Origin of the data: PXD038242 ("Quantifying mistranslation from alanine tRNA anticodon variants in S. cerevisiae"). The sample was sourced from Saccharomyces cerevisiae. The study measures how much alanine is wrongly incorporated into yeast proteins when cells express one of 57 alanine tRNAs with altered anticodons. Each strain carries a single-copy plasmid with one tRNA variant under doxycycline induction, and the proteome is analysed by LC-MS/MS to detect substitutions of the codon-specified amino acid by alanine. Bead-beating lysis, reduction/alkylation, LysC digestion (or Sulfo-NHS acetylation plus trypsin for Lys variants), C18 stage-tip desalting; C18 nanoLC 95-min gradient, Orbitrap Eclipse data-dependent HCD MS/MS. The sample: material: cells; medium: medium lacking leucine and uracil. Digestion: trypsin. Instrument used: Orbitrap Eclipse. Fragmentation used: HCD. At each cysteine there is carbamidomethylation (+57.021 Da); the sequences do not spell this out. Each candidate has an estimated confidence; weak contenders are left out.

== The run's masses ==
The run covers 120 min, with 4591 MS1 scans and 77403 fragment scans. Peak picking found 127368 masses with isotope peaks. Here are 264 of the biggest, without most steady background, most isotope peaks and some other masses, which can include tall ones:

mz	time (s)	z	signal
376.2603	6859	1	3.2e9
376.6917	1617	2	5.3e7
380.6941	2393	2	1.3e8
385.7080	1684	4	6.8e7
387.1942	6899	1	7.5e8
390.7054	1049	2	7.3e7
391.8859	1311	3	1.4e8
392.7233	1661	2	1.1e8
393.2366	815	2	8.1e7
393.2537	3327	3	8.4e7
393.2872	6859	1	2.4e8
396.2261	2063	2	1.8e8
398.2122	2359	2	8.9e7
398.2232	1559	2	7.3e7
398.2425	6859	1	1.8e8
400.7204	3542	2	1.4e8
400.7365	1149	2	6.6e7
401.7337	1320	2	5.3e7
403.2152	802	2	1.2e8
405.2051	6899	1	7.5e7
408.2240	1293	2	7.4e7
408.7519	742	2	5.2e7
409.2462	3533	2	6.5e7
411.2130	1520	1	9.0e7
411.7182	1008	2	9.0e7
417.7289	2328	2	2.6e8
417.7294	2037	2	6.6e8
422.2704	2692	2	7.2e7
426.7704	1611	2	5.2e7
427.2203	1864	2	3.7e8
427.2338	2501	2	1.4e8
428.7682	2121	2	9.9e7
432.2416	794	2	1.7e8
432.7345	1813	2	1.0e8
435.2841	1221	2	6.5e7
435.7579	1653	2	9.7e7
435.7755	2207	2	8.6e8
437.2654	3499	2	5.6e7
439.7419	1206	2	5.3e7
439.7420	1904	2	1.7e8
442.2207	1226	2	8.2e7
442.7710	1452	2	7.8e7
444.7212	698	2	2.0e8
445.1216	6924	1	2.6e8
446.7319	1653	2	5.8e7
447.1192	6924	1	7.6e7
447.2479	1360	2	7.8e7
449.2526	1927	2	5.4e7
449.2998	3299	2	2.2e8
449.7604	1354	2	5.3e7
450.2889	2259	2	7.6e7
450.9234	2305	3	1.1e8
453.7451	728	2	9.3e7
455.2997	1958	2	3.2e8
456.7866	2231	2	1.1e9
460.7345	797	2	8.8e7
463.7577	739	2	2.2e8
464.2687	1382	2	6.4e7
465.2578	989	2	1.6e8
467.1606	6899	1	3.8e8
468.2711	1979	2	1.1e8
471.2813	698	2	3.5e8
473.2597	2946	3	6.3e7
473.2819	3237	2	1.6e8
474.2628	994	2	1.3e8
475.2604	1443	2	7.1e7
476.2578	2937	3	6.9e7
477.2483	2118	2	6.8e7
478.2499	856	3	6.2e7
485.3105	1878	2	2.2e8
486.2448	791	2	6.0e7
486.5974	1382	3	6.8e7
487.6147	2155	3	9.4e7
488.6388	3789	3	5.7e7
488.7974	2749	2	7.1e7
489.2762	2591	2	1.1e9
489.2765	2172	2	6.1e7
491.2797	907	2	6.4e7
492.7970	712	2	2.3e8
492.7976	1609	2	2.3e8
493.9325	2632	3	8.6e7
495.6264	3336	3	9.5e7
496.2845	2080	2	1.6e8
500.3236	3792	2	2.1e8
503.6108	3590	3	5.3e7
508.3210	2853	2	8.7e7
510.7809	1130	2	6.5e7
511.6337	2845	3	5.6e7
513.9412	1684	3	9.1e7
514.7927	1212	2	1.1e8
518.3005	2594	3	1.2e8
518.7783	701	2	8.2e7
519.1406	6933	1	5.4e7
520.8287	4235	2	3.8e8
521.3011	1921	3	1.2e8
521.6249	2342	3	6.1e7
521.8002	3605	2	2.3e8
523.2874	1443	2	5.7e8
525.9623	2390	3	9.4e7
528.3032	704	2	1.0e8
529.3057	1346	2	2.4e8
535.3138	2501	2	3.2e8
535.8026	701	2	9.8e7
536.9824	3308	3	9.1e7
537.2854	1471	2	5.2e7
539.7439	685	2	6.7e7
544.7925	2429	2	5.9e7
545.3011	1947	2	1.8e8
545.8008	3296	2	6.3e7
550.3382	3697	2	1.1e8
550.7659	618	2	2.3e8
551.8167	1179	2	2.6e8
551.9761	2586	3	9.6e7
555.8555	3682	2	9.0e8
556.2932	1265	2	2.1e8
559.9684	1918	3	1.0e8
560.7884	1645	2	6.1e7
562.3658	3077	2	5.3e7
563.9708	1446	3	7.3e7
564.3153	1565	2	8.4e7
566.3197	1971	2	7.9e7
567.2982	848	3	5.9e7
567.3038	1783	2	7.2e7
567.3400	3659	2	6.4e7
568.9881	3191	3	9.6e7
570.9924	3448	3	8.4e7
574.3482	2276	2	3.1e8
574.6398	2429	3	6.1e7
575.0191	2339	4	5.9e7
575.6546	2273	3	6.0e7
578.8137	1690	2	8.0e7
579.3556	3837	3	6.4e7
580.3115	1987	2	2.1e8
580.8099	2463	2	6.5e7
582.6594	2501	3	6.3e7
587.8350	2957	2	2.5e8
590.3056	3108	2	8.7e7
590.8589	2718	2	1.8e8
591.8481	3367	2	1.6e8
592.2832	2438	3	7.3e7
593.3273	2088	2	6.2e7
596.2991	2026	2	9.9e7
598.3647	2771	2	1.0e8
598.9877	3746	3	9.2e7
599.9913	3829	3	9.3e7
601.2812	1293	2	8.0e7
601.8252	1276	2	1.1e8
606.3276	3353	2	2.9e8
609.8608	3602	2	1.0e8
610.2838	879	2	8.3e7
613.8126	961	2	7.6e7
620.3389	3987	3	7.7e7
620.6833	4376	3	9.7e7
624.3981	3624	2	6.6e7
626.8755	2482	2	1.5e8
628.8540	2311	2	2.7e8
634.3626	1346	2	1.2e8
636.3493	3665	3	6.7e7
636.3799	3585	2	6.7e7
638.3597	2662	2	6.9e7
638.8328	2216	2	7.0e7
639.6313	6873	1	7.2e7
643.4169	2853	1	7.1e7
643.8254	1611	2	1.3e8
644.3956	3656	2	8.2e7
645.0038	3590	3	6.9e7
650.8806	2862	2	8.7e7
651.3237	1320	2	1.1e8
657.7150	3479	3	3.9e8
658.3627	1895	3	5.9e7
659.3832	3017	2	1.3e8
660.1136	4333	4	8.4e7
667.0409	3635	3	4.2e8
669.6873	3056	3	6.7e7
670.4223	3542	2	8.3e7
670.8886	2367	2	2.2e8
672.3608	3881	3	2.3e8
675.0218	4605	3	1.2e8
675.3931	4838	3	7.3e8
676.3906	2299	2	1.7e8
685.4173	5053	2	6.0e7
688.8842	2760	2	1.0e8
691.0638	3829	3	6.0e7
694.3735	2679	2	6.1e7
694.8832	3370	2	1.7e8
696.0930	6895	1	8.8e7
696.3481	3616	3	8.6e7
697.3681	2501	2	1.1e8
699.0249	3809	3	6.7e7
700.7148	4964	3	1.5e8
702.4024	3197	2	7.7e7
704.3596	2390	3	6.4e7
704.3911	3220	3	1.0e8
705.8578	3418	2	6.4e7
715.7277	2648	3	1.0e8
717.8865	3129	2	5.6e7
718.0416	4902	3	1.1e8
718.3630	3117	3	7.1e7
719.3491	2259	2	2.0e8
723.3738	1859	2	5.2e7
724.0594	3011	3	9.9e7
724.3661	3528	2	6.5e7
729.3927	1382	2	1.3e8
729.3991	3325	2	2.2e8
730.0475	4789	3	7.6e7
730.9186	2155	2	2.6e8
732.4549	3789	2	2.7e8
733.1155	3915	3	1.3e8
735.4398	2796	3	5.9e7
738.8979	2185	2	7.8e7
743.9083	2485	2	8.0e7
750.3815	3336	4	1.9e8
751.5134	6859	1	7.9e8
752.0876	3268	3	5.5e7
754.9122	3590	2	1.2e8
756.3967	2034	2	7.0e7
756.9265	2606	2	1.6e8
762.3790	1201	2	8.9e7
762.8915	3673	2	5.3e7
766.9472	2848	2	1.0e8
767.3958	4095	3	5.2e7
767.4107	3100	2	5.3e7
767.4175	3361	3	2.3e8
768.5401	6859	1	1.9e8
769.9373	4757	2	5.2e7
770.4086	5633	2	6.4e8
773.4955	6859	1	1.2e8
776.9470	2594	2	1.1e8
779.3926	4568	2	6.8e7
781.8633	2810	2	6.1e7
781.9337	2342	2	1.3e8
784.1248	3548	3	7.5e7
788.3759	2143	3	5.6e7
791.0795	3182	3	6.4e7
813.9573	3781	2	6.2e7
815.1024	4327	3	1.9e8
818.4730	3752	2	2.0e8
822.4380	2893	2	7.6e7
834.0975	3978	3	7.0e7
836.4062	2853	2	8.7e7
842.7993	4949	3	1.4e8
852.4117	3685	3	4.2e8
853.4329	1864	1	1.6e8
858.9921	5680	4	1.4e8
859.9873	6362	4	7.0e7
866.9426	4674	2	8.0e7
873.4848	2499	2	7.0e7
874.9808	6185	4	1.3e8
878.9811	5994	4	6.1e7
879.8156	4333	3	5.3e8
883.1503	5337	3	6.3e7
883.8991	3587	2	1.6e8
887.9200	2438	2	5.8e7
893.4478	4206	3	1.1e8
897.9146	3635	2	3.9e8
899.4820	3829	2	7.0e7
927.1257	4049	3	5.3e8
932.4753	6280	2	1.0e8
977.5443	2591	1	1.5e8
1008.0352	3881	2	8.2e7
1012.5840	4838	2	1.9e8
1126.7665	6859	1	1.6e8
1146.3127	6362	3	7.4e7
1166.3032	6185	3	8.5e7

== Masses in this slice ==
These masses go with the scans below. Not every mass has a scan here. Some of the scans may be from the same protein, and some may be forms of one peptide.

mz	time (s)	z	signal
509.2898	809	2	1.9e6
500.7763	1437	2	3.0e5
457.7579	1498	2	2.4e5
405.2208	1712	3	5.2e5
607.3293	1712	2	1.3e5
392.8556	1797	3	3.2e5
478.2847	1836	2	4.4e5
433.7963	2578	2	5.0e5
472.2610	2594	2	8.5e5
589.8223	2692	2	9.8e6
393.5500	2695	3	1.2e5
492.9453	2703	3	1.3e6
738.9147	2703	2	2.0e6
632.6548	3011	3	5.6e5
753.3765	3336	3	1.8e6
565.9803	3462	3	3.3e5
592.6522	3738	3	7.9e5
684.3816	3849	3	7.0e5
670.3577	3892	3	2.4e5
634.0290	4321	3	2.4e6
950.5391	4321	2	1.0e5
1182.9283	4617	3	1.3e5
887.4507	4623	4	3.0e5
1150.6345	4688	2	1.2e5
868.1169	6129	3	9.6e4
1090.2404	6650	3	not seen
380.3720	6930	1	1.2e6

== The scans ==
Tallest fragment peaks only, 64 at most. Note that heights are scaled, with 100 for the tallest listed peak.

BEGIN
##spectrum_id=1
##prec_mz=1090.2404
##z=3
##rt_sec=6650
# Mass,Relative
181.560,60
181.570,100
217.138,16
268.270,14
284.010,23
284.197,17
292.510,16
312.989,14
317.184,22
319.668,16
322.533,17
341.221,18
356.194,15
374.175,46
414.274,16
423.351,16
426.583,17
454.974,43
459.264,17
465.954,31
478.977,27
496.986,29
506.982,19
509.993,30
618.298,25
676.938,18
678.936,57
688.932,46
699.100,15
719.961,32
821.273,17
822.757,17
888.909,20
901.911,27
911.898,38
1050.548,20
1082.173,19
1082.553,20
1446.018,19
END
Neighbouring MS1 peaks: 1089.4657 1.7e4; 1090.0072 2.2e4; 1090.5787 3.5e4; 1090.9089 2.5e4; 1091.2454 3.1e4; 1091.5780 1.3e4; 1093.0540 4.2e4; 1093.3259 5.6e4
Candidate: not identified

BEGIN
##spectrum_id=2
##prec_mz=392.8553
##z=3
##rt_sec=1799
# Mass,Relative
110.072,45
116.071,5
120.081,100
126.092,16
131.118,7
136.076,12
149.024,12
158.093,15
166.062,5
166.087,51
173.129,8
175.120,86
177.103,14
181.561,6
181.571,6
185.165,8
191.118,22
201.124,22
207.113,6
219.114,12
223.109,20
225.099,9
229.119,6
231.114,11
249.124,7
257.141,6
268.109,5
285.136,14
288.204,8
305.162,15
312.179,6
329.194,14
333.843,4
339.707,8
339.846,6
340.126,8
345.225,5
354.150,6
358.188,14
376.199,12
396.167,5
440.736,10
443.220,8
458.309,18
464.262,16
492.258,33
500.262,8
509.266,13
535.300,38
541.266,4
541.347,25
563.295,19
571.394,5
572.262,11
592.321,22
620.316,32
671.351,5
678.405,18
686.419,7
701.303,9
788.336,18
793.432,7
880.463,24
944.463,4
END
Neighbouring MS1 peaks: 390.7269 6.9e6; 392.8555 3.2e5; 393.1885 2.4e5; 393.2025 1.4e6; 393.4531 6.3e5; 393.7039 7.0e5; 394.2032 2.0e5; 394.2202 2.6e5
Candidate: LQFSEEMHR (prob. 99%)
From: Exocyst complex component SEC8 (SEC8, P32855)
Peaks accounted for:
110.07 imm H
120.08 imm F
158.09 y1-NH3
175.12 y1
312.18 y2
443.22 y3
572.26 y4
701.30 y5
788.34 y6

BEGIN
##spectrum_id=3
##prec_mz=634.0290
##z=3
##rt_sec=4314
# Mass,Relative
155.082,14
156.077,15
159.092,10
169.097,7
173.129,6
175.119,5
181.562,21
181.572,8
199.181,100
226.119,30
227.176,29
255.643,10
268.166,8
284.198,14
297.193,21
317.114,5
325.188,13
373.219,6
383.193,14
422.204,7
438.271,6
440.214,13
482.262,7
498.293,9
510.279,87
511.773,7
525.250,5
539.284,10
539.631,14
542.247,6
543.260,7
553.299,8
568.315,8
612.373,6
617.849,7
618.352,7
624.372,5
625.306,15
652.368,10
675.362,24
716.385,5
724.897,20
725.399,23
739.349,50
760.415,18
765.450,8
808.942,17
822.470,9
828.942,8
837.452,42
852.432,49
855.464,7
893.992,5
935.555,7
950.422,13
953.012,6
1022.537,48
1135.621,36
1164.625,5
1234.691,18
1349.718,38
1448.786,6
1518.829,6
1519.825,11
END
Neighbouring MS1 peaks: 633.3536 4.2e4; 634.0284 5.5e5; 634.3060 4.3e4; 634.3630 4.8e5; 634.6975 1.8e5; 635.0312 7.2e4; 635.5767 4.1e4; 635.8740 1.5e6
Candidate: LLGPAVDVLK[+42.0106]LNDPTRH (prob. 99%)
From: cAMP-dependent protein kinase regulatory subunit (BCY1, P07278)
Peaks accounted for:
155.08 internal GP
156.08 y1
169.10 internal PA
199.18 a2
226.12 internal GPA
227.18 b2
255.64 y4++
268.17 internal LGP
284.20 b3
325.19 internal GPAV
383.19 internal PAVD
440.21 internal LNDP
482.26 internal PAVDV
498.29 internal DVLK[+42.0106]
510.28 y4
511.77 y8++
539.63 y14+++
568.32 y9++
617.85 y10++
618.35 y10++ isotope
625.31 y5
675.36 y11++
716.39 y12-NH3++
724.90 y12++
725.40 y12++ isotope
739.35 y6
760.42 y13++
765.45 b8
808.94 y14++
828.94 y15-NH3++
837.45 y15++
852.43 y7
893.99 y16++
1022.54 y8
1135.62 y9
1234.69 y10
1349.72 y11
1448.79 y12
1519.83 y13

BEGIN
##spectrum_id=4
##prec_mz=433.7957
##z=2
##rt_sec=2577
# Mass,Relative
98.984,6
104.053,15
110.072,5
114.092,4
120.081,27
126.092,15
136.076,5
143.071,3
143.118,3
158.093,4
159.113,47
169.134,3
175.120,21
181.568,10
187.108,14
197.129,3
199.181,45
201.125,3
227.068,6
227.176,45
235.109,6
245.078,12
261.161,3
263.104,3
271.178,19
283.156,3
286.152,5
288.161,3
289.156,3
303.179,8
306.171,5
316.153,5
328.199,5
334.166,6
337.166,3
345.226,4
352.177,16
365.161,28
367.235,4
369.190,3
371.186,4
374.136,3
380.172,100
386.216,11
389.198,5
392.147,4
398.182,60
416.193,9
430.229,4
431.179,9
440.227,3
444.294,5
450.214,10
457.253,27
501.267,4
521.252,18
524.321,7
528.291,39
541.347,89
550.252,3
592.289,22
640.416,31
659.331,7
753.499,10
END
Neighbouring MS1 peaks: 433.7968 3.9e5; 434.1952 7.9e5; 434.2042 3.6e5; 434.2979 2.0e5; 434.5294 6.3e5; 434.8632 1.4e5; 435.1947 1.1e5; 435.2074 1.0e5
Candidate: ILVPVK[+42.0106]R (prob. 99%)
From: Probable electron transfer flavoprotein subunit beta (CIR1, P42940)
Peaks accounted for:
126.09 imm K(ac)-NH3
143.12 imm K(ac)
158.09 y1-NH3
175.12 y1
199.18 a2
227.18 b2
271.18 y4++
328.20 y2-NH3
345.23 y2
367.24 internal PVK[+42.0106]
444.29 y3
524.32 y4-NH3
541.35 y4
640.42 y5
753.50 y6

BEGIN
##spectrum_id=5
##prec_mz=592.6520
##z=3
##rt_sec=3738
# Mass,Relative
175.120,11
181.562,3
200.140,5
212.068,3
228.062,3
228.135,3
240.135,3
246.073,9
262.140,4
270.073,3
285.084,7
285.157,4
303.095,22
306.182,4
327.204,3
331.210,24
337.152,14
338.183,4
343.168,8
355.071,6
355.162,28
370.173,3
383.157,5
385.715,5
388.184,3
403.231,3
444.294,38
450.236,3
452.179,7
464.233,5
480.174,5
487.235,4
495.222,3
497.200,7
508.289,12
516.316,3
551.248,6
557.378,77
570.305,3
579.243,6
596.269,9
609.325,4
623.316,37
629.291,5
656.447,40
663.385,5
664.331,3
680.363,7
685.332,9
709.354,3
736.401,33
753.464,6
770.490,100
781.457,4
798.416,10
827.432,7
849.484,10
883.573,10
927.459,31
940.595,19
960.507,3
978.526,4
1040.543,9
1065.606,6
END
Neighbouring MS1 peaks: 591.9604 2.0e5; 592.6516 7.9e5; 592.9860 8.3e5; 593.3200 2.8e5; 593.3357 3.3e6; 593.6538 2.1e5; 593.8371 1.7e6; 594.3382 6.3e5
Candidate: K[+42.0106]YVHDLEILDK[+42.0106]YR (prob. 90%)
From: Cell division control protein 24 (CDC24, P11433)
Peaks accounted for:
175.12 y1
306.18 a2
338.18 y2
343.17 b5++
464.23 b7++
495.22 internal HDLE
508.29 y3
570.31 b4
623.32 y4
685.33 b5
736.40 y5
798.42 b6
849.48 y6
927.46 b7
978.53 y7
1040.54 b8

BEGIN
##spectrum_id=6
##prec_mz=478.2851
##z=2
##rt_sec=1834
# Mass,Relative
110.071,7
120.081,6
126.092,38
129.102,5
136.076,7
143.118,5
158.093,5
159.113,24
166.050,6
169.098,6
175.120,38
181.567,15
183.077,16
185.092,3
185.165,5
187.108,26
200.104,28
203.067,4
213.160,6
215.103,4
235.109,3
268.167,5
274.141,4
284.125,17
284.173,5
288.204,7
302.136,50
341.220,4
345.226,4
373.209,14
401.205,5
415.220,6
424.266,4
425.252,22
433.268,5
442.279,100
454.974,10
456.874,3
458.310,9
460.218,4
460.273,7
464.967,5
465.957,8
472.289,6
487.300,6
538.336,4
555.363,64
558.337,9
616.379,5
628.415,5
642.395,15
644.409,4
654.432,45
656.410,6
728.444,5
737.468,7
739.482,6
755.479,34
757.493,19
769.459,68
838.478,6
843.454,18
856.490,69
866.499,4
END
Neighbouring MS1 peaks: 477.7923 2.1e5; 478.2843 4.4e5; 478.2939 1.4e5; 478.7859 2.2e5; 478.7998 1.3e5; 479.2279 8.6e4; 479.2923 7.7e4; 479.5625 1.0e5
Candidate: VSDVLPK[+42.0106]R (prob. 99%)
From: Cell division control protein 24 (CDC24, P11433)
Peaks accounted for:
126.09 imm K(ac)-NH3
143.12 imm K(ac)
158.09 y1-NH3
159.11 a2
169.10 b2-H2O
175.12 y1
185.17 internal VL-CO
187.11 b2
203.07 internal SD
213.16 internal VL
215.10 internal DV
268.17 internal PK[+42.0106]
274.14 a3
284.13 b3-H2O
302.14 b3
345.23 y2
373.21 a4
401.21 b4
415.22 internal SDVL
424.27 y3-H2O
425.25 y3-NH3
442.28 y3
538.34 y4-NH3
555.36 y4
654.43 y5
769.46 y6
838.48 y7-H2O
856.49 y7

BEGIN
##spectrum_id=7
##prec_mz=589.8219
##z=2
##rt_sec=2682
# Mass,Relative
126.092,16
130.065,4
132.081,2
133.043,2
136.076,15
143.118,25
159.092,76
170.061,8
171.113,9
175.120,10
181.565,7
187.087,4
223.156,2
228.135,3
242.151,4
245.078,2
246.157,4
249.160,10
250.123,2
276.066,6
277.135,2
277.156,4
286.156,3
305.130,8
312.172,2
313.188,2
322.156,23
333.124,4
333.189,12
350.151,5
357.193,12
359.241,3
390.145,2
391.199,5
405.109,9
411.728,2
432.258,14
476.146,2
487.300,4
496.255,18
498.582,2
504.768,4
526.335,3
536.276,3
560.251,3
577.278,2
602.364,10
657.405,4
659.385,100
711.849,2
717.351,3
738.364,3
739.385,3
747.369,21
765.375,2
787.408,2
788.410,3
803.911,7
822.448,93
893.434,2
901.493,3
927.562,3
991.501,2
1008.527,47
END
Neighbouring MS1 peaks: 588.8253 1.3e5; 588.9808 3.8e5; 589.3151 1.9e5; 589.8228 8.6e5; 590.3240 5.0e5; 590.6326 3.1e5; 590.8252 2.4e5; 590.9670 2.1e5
Candidate: AVWYGK[+42.0106]VSAR (prob. 99%)
From: Congo red hypersensitive protein 2 (UTR2, P32623)
Peaks accounted for:
126.09 imm K(ac)-NH3
136.08 imm Y
143.12 a2
159.09 imm W
171.11 b2
175.12 y1
228.14 internal GK[+42.0106]
246.16 y2
286.16 internal VW
322.16 internal WY-CO
333.19 y3
350.15 internal WY
357.19 b3
391.20 internal YGK[+42.0106]
411.73 y7++
432.26 y4
496.26 y8-NH3++
504.77 y8++
577.28 b5
602.36 y5
659.39 y6
822.45 y7
991.50 y8-NH3
1008.53 y8

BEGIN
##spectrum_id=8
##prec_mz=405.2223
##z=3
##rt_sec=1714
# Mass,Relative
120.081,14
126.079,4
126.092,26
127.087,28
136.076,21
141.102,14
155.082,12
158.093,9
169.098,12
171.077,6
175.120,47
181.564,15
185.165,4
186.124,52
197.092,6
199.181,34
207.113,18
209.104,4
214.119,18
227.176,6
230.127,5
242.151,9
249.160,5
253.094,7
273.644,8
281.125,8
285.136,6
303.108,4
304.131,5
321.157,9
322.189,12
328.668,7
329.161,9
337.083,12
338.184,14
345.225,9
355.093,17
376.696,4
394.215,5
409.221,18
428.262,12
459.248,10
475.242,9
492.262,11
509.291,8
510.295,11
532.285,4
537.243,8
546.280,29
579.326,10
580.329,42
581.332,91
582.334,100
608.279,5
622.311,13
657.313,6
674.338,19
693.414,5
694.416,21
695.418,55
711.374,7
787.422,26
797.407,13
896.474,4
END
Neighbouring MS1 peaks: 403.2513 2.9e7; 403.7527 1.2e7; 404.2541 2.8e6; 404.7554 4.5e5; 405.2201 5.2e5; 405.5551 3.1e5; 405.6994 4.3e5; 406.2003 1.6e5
Candidate: NVNVLQHAYR (prob. 99%)
From: Exocyst complex component SEC8 (SEC8, P32855)
Peaks accounted for:
136.08 imm Y
158.09 y1-NH3
175.12 y1
186.12 a2
197.09 b2-NH3
214.12 b2
273.64 y4++
321.16 y2-NH3
329.16 y5-NH3++
338.18 y2
394.22 y6++
409.22 y3
492.26 y8-NH3++
546.28 y4
657.31 y5-NH3
674.34 y5
787.42 y6

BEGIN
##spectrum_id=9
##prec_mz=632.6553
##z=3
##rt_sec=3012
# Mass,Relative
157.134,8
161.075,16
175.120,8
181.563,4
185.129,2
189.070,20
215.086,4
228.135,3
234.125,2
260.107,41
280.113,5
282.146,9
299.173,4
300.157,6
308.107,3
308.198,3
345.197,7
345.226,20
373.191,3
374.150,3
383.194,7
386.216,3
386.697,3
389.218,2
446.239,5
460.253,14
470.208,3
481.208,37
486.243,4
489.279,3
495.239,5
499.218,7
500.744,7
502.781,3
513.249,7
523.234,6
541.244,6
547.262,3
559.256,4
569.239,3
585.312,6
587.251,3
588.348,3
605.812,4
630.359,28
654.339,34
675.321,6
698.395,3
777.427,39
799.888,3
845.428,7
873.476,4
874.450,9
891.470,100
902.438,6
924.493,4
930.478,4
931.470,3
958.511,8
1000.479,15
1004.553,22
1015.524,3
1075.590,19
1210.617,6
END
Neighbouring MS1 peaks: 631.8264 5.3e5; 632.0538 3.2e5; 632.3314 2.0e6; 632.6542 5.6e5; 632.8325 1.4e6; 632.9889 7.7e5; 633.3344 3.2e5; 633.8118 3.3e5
Candidate: EK[+42.0106]TSTPPLPMHFNAQR (prob. 90%)
From: cAMP-dependent protein kinase regulatory subunit (BCY1, P07278)
Peaks accounted for:
175.12 y1
282.15 b2-H2O
300.16 b2
383.19 b3-H2O
386.70 y6++
500.74 y8++
605.81 y10++
654.34 y11++
1000.48 y8
1210.62 y10

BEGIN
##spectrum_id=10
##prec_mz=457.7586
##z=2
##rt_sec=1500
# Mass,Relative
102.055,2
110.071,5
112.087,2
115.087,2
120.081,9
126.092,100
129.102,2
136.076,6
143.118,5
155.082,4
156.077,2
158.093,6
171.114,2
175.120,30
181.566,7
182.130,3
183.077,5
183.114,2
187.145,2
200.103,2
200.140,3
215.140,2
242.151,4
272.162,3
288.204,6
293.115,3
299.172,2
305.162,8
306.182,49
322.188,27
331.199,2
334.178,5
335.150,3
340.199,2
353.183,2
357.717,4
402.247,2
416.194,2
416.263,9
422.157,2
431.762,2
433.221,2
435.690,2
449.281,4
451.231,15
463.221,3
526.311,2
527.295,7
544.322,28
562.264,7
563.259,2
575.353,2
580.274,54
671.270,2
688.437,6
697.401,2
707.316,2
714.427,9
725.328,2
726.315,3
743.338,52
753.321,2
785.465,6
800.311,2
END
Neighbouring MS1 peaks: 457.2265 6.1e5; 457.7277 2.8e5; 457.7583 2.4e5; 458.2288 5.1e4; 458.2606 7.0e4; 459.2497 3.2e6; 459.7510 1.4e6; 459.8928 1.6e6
Candidate: [+42.0106]-SAK[+42.0106]QQLR (prob. 98%)
From: Probable electron transfer flavoprotein subunit beta (CIR1, P42940)
Peaks accounted for:
102.06 a1
112.09 imm R-NH3
126.09 imm K(ac)-NH3
143.12 imm K(ac)
158.09 y1-NH3
175.12 y1
183.08 b2-H2O
288.20 y2
353.18 b3-H2O
357.72 y5++
416.26 y3
526.31 y4-H2O
527.30 y4-NH3
544.32 y4
697.40 y5-NH3
714.43 y5
785.47 y6

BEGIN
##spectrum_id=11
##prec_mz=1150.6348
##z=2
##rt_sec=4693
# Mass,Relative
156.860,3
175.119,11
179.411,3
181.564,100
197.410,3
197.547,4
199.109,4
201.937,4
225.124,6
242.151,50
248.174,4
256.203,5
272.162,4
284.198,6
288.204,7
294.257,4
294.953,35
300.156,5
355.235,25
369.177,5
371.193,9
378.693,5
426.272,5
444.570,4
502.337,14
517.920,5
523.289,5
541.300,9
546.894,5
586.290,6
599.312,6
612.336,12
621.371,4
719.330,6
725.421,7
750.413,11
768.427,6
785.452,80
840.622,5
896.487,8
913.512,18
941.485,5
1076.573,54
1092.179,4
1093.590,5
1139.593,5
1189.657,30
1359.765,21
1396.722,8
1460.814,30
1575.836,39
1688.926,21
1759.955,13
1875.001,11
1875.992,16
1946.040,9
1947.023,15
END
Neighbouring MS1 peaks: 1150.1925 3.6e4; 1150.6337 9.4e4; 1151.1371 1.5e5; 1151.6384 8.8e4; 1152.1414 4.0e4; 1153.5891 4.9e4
Candidate: AK[+42.0106]LADALDTK[+42.0106]IYQPGETIIR (prob. 90%)
From: cAMP-dependent protein kinase regulatory subunit (BCY1, P07278)
Peaks accounted for:
175.12 y1
225.12 b2-NH3
242.15 b2
256.20 internal K[+42.0106]L-CO
272.16 internal TK[+42.0106]
284.20 internal K[+42.0106]L
288.20 y2
300.16 internal LAD
355.24 b3
371.19 internal LADA
426.27 b4
502.34 y4
523.29 b5-H2O
541.30 b5
612.34 b6
725.42 b7
768.43 y7-NH3
785.45 y7
896.49 y8-NH3
913.51 y8
1076.57 y9
1093.59 b10-H2O
1189.66 y10
1359.77 y11
1460.81 y12
1575.84 y13
1688.93 y14
1759.96 y15
1875.00 y16
1875.99 y16 isotope
1946.04 y17

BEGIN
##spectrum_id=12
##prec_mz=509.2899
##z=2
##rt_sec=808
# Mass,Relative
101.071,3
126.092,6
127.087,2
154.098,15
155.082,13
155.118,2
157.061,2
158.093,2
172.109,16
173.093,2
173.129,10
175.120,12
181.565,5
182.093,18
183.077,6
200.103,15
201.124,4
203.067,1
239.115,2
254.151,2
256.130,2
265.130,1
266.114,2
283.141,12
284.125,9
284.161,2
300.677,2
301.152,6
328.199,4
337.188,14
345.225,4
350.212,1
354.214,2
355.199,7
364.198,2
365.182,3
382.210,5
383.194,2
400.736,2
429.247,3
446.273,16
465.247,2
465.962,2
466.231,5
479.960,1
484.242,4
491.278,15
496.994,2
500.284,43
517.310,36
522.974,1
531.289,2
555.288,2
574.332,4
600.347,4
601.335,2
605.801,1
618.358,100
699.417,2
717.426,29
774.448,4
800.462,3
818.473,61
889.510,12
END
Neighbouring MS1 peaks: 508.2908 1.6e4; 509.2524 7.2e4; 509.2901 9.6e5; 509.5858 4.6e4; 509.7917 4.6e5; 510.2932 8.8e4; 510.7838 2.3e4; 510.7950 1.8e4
Candidate: QATVTATK[+42.0106]R (prob. 99%)
From: cAMP-dependent protein kinase regulatory subunit (BCY1, P07278)
Peaks accounted for:
101.07 a1
126.09 imm K(ac)-NH3
155.08 internal AT-H2O
158.09 y1-NH3
172.11 a2
173.09 internal AT
173.13 internal TV-CO
175.12 y1
182.09 b2-H2O
183.08 b2-NH3
200.10 b2
201.12 internal TV
283.14 b3-H2O
284.13 b3-NH3
300.68 y5-H2O++
301.15 b3
328.20 y2-NH3
345.23 y2
350.21 y6-H2O++
382.21 b4-H2O
383.19 b4-NH3
400.74 y7-H2O++
429.25 y3-NH3
446.27 y3
484.24 b5-NH3
500.28 precursor-H2O++
517.31 y4
600.35 y5-H2O
601.34 y5-NH3
618.36 y5
699.42 y6-H2O
717.43 y6
800.46 y7-H2O
818.47 y7
889.51 y8

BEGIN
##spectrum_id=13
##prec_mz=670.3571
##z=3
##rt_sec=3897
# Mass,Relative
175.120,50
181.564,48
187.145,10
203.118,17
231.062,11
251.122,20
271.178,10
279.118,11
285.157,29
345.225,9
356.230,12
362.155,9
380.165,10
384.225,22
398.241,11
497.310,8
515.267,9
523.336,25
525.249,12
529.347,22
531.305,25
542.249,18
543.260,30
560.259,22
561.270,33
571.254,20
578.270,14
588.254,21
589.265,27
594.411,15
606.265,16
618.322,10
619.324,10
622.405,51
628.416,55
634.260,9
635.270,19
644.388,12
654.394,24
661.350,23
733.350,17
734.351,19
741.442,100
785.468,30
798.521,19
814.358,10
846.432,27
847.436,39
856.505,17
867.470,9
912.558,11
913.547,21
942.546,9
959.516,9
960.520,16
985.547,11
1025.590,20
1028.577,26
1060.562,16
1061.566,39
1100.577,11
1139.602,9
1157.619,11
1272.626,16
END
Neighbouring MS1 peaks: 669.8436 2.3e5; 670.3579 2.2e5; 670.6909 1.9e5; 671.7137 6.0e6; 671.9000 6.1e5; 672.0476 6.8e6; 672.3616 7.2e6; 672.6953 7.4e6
Candidate: DDVEQNLK[+42.0106]NK[+42.0106]PIWK[+42.0106]R (prob. 90%)
From: Inositol phosphorylceramide synthase regulatory subunit KEI1 (KEI1, Q06346)
Peaks accounted for:
175.12 y1
231.06 b2
345.23 y2
531.31 y3
644.39 y4
741.44 y5
814.36 b7
1025.59 y7

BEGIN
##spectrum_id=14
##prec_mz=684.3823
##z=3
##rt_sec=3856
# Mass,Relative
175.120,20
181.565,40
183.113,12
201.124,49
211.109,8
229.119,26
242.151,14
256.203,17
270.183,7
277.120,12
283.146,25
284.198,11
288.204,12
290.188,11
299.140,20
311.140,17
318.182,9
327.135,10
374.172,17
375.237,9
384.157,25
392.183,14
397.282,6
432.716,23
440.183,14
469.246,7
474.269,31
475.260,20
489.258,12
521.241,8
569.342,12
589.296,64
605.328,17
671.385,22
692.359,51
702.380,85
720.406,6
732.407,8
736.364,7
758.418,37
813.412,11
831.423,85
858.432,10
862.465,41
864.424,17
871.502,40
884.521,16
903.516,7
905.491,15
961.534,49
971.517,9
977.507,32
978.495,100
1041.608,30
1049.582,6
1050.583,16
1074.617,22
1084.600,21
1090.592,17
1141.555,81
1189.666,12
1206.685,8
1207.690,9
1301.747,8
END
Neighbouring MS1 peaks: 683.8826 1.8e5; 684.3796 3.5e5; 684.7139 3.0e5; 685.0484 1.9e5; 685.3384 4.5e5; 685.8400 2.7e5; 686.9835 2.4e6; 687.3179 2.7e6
Candidate: AK[+42.0106]EEIHNIIVK[+42.0106]STESIR (prob. 90%)
From: Exocyst complex component SEC8 (SEC8, P32855)
Peaks accounted for:
175.12 y1
242.15 b2
288.20 y2
375.24 y3
432.72 b7++
489.26 b8++
605.33 y5
671.39 b11-H2O++
692.36 y6
862.47 y7
864.42 b7
905.49 y15++
961.53 y8
977.51 b8
1074.62 y9
1090.59 b9
1189.67 b10
1301.75 y11

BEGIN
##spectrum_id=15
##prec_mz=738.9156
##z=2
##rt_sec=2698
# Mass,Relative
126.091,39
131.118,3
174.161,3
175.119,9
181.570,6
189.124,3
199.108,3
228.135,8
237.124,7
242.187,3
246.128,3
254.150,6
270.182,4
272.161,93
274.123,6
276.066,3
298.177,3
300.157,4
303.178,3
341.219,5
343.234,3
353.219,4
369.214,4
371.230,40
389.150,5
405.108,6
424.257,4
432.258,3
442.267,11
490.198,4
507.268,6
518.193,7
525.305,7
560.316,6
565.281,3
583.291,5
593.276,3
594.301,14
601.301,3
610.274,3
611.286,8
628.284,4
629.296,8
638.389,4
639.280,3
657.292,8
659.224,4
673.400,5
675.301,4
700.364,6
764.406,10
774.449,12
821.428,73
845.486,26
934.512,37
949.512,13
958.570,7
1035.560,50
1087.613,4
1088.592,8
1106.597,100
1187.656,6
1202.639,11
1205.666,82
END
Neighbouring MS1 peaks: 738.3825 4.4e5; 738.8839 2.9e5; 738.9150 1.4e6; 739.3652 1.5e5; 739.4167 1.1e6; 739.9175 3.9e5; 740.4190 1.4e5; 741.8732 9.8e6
Candidate: TK[+42.0106]VATLGK[+42.0106]SGFQR (prob. 90%)
From: cAMP-dependent protein kinase regulatory subunit (BCY1, P07278)
Peaks accounted for:
126.09 imm K(ac)-NH3
175.12 y1
228.14 internal GK[+42.0106]
242.19 internal K[+42.0106]V-CO
254.15 b2-H2O
270.18 internal K[+42.0106]V
272.16 b2
303.18 y2
341.22 internal K[+42.0106]VA
343.23 a3
353.22 b3-H2O
371.23 b3
424.26 b4-H2O
442.27 b4
507.27 y4
525.31 b5-H2O
594.30 y5
638.39 b6-H2O
764.41 y6
821.43 y7
934.51 y8
1035.56 y9
1088.59 y10-H2O
1106.60 y10
1187.66 y11-H2O
1205.67 y11

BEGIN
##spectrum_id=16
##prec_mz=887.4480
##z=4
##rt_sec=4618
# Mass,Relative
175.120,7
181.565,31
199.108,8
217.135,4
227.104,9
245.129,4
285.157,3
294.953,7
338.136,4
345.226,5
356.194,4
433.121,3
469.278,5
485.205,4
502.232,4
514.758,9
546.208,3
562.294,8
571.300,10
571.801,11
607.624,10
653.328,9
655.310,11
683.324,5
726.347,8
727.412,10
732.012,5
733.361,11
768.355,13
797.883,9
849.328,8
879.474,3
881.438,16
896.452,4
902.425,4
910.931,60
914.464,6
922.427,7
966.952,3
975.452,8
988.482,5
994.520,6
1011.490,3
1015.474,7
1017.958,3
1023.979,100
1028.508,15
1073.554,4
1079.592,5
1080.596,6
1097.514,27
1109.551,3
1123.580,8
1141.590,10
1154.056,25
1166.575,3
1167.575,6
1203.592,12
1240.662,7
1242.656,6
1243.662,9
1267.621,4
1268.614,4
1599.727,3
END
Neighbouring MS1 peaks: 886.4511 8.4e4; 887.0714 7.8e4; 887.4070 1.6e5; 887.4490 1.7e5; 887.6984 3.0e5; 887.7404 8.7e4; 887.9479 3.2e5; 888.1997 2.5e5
Candidate: EPEFK[+42.0106]AK[+42.0106]NIVLFPEPEESFSRPQSAQSQSR (prob. 30%)
From: cAMP-dependent protein kinase regulatory subunit (BCY1, P07278), if the peptide is right
Peaks accounted for:
175.12 y1
199.11 a2
217.14 internal FP-CO
227.10 b2
245.13 internal FP
285.16 internal K[+42.0106]N
338.14 b3-H2O
356.19 internal AK[+42.0106]N
469.28 internal AK[+42.0106]NI
485.21 b4-H2O
514.76 b8++
562.29 b9-H2O++
571.30 b9++
571.80 b9++ isotope
607.62 y16+++
655.31 b5-H2O
726.35 b6-H2O
732.01 y19+++
733.36 y13++
797.88 y14++
896.45 b7-H2O
902.43 y16-NH3++
910.93 y16++
914.46 b7
975.45 y17++
988.48 y9
1015.47 y18-NH3++
1023.98 y18++
1028.51 b8
1097.51 y19++
1123.58 b9-H2O
1141.59 b9
1154.06 y20++
1203.59 y21++
1240.66 b10

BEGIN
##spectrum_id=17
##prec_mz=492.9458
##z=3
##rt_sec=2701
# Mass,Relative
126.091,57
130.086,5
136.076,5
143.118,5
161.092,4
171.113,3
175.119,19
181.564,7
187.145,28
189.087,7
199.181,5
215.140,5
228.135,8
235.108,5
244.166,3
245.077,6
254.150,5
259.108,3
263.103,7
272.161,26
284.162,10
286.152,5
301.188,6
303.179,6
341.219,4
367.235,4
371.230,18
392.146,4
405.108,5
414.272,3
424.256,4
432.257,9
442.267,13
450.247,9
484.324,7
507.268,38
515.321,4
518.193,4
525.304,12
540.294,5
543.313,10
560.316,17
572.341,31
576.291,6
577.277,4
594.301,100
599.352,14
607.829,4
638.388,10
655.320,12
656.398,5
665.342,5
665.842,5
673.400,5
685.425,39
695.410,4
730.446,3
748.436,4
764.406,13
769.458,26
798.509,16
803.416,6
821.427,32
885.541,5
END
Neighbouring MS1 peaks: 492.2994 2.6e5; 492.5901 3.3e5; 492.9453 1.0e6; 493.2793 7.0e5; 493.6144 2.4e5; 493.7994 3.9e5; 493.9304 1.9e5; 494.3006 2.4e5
The same neutral mass as scan 15, at another charge and at about the same time. Recurring here: scan 15's b3, b4, y1, y2, y4, y5, y6 and y7.
Candidate: TK[+42.0106]VATLGK[+42.0106]SGFQR (prob. 85%)
From: cAMP-dependent protein kinase regulatory subunit (BCY1, P07278)
Peaks accounted for:
126.09 imm K(ac)-NH3
143.12 imm K(ac)
171.11 internal VA
175.12 y1
187.15 internal TL-CO
215.14 internal TL
228.14 internal GK[+42.0106]
244.17 a2
254.15 b2-H2O
272.16 b2
286.15 y2-NH3
303.18 y2
341.22 internal K[+42.0106]VA
371.23 b3
414.27 a4
424.26 b4-H2O
442.27 b4
450.25 y3
507.27 y4
515.32 a5
525.30 b5-H2O
543.31 b5
576.29 y5-H2O
577.28 y5-NH3
594.30 y5
638.39 b6-H2O
656.40 b6
695.41 b7-H2O
764.41 y6
803.42 y7-H2O
821.43 y7

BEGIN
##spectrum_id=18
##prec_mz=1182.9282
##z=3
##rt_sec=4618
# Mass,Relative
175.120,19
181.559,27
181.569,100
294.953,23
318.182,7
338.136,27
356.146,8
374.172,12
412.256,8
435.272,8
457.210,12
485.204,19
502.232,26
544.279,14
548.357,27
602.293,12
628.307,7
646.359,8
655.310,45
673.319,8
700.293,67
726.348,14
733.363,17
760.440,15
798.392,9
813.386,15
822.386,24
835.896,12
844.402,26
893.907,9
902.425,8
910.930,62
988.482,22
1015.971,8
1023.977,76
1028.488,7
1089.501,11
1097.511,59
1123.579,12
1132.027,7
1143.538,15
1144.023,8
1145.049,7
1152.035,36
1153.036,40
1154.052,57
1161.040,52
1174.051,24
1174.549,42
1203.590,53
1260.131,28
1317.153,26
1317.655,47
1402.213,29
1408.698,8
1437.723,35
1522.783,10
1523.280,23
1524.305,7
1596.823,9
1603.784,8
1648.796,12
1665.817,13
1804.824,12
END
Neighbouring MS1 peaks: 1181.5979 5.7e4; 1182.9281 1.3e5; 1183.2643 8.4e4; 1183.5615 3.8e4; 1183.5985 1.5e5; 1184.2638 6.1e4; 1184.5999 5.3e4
Candidate: EPEFK[+42.0106]AK[+42.0106]NIVLFPEPEESFSRPQSAQSQSR (prob. 40%)
From: cAMP-dependent protein kinase regulatory subunit (BCY1, P07278), if the peptide is right
Peaks accounted for:
175.12 y1
318.18 internal FK[+42.0106]
338.14 b3-H2O
356.15 b3
374.17 internal PEF
412.26 internal K[+42.0106]AK[+42.0106]
485.20 b4-H2O
544.28 internal PEFK[+42.0106]
655.31 b5-H2O
673.32 b5
726.35 b6-H2O
733.36 y13++
902.43 y16-NH3++
910.93 y16++
988.48 y9
1023.98 y18++
1097.51 y19++
1123.58 b9-H2O
1145.05 y20-H2O++
1154.05 y20++
1203.59 y21++
1260.13 y22++
1317.15 y23++
1317.66 y23++ isotope
1402.21 y24++
1437.72 y25++
1522.78 y26++
1523.28 y26++ isotope

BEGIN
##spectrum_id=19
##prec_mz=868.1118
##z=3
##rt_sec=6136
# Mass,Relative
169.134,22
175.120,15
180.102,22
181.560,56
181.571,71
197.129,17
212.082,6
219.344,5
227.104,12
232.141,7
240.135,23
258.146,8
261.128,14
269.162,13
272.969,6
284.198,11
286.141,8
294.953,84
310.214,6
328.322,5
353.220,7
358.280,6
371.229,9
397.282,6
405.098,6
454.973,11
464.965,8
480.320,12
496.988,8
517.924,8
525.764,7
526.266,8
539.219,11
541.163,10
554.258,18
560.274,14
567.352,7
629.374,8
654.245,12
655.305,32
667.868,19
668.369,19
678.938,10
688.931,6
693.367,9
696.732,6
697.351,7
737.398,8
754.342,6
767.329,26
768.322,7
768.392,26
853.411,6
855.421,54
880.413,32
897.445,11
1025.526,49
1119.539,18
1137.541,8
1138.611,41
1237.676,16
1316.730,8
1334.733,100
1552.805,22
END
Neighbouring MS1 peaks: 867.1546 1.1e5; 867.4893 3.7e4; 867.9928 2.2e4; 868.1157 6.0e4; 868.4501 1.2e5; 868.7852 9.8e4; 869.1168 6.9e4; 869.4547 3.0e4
Candidate: LM[+15.9949]YDDLLK[+42.0106]SMPVLK[+42.0106]SLTTYDR (prob. 90%)
From: cAMP-dependent protein kinase regulatory subunit (BCY1, P07278)
Peaks accounted for:
175.12 y1
197.13 b2-CH4SO
240.14 internal K[+42.0106]S-H2O
258.15 internal K[+42.0106]S
261.13 b2
284.20 internal LK[+42.0106]
310.21 internal PVL
353.22 internal LK[+42.0106]S-H2O
371.23 internal LK[+42.0106]S
397.28 internal LLK[+42.0106]
480.32 internal PVLK[+42.0106]
525.76 b8++
526.27 b8++ isotope
539.22 b4
541.16 internal M[+15.9949]YDD
554.26 y4
560.27 b9-H2O++
567.35 internal PVLK[+42.0106]S
654.25 b5
655.31 y5
667.87 y11++
668.37 y11++ isotope
767.33 b6
768.39 y6
855.42 y7
880.41 b7
1025.53 y8
1119.54 b9-H2O
1137.54 b9
1138.61 y9
1237.68 y10
1316.73 y11-H2O
1334.73 y11
1552.81 y13

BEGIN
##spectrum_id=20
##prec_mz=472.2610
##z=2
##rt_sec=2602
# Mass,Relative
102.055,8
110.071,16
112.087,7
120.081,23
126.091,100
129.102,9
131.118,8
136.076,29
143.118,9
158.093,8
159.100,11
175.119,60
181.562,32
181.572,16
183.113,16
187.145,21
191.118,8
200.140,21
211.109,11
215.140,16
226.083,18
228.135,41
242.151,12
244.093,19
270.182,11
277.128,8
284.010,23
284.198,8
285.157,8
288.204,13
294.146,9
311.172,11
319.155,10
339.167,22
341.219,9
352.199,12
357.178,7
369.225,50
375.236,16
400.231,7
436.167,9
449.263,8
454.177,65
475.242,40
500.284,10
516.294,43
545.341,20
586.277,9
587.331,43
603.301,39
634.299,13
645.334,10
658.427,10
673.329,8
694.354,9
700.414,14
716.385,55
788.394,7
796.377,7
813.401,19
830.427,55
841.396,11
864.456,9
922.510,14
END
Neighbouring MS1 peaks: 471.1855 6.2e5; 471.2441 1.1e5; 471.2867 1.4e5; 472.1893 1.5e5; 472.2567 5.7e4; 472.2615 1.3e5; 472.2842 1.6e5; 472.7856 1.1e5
Candidate: INLQWNR (prob. 99%)
From: Exocyst complex component SEC8 (SEC8, P32855)
Peaks accounted for:
112.09 imm R-NH3
158.09 y1-NH3
175.12 y1
200.14 a2
211.11 b2-NH3
228.14 b2
341.22 b3
475.24 y3
586.28 y4-NH3
603.30 y4
716.39 y5
813.40 y6-NH3
830.43 y6

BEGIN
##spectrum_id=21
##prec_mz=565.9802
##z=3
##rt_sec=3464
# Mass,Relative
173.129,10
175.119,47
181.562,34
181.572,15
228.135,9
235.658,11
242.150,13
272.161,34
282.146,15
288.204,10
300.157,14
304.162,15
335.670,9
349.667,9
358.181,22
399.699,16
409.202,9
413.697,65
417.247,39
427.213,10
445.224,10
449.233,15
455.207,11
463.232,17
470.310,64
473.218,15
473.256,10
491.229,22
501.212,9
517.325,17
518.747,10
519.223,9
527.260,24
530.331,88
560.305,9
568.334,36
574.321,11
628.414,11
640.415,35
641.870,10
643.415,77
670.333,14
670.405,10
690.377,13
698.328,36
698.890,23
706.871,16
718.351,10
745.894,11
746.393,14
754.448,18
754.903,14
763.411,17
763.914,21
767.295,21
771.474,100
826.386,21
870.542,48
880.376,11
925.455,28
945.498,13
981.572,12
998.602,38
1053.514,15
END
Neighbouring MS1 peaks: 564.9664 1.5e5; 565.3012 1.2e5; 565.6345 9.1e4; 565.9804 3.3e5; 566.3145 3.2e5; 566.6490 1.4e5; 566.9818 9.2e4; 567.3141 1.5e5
Candidate: K[+42.0106]ENFHQVQILLER (prob. 90%); else [+42.0106]-KENFHQVQILLER (prob. 5%)
From: Exocyst complex component SEC8 (SEC8, P32855)
Peaks accounted for (first sequence):
175.12 y1
228.14 internal QV
242.15 internal QI
272.16 a2
282.15 b2-H2O
300.16 b2
304.16 y2
349.67 b5++
413.70 b6++
417.25 y3
463.23 b7++
518.75 b8-NH3++
527.26 b8++
530.33 y4
560.31 precursor-NH3+++
568.33 y9++
641.87 y10++
643.42 y5
670.33 a5
690.38 y11-NH3++
698.33 b5
698.89 y11++
754.45 y6-NH3
754.90 y12-NH3++
763.41 y12++
763.91 y12++ isotope
771.47 y6
826.39 b6
870.54 y7
925.46 b7
981.57 y8-NH3
998.60 y8
1053.51 b8

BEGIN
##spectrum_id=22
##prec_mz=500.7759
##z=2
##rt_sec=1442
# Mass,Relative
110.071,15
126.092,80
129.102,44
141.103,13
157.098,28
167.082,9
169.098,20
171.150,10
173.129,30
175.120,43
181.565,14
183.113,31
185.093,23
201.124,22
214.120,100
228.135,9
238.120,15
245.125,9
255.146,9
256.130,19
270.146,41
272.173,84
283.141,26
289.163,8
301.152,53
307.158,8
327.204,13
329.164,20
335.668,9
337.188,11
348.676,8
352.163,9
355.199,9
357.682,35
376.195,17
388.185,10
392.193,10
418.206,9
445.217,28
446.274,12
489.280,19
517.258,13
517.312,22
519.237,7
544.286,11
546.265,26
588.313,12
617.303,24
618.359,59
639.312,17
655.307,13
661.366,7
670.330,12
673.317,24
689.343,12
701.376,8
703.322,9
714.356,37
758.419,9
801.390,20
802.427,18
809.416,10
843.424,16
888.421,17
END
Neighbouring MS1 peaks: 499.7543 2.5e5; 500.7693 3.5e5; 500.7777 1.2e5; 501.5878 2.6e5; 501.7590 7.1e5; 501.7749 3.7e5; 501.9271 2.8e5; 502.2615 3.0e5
Compared with scan 12, this peptide measures about 17.03 Da lighter. Recurring here: that scan's y1, y3, y4 and y5.
Candidate: [-17.0265]-QATVTATK[+42.0106]R (prob. 90%)
From: cAMP-dependent protein kinase regulatory subunit (BCY1, P07278)
Peaks accounted for:
126.09 imm K(ac)-NH3
175.12 y1
256.13 a3
446.27 y3
517.31 y4
618.36 y5
809.42 b8-NH3

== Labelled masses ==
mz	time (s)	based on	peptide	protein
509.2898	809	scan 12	QATVTATK[+42.0106]R	BCY1
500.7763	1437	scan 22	[-17.0265]-QATVTATK[+42.0106]R	BCY1
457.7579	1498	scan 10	[+42.0106]-SAK[+42.0106]QQLR	CIR1
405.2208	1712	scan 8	NVNVLQHAYR	SEC8
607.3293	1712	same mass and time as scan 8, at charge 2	NVNVLQHAYR	SEC8
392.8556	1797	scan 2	LQFSEEMHR	SEC8
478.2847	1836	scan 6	VSDVLPK[+42.0106]R	CDC24
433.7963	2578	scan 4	ILVPVK[+42.0106]R	CIR1
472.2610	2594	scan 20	INLQWNR	SEC8
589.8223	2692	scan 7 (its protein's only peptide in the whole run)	AVWYGK[+42.0106]VSAR	UTR2 (rests on one peptide)
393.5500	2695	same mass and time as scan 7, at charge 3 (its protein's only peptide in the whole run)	AVWYGK[+42.0106]VSAR	UTR2 (rests on one peptide)
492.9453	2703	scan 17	TK[+42.0106]VATLGK[+42.0106]SGFQR	BCY1
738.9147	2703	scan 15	TK[+42.0106]VATLGK[+42.0106]SGFQR	BCY1
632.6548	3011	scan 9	EK[+42.0106]TSTPPLPMHFNAQR	BCY1
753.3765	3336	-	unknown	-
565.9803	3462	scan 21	K[+42.0106]ENFHQVQILLER (site uncertain)	SEC8
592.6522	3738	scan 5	K[+42.0106]YVHDLEILDK[+42.0106]YR	CDC24
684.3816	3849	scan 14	AK[+42.0106]EEIHNIIVK[+42.0106]STESIR	SEC8
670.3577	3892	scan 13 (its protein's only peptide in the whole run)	DDVEQNLK[+42.0106]NK[+42.0106]PIWK[+42.0106]R	KEI1 (rests on one peptide)
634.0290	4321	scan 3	LLGPAVDVLK[+42.0106]LNDPTRH	BCY1
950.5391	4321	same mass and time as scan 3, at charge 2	LLGPAVDVLK[+42.0106]LNDPTRH	BCY1
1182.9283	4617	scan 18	EPEFK[+42.0106]AK[+42.0106]NIVLFPEPEESFSRPQSAQSQSR (only a guess)	BCY1, if the peptide is right
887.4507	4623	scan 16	EPEFK[+42.0106]AK[+42.0106]NIVLFPEPEESFSRPQSAQSQSR (only a guess)	BCY1, if the peptide is right
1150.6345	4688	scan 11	AK[+42.0106]LADALDTK[+42.0106]IYQPGETIIR	BCY1
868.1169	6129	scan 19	LM[+15.9949]YDDLLK[+42.0106]SMPVLK[+42.0106]SLTTYDR	BCY1
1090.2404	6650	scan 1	unknown	-
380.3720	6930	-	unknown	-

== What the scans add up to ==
- Scans 2, 8, 14, 20 and 21: 5 peptides of Exocyst complex component SEC8 (SEC8, P32855). These scans cover residues 42-48, 178-190, 350-366, 937-946 and 997-1005 of its 1065 residues.
- Scans 3, 9, 11, 12, 15, 17, 19 and 22: 6 peptides of cAMP-dependent protein kinase regulatory subunit (BCY1, P07278). These scans cover residues 127-142, 291-331 and 378-416 of its 416 residues. Scans 16 and 18 may belong here too.
- Scans 4 and 10: 2 peptides of Probable electron transfer flavoprotein subunit beta (CIR1, P42940). These scans cover residues 2-15 of its 261 residues.
- Scans 5 and 6: 2 peptides of Cell division control protein 24 (CDC24, P11433). These scans cover residues 292-304 and 728-735 of its 854 residues.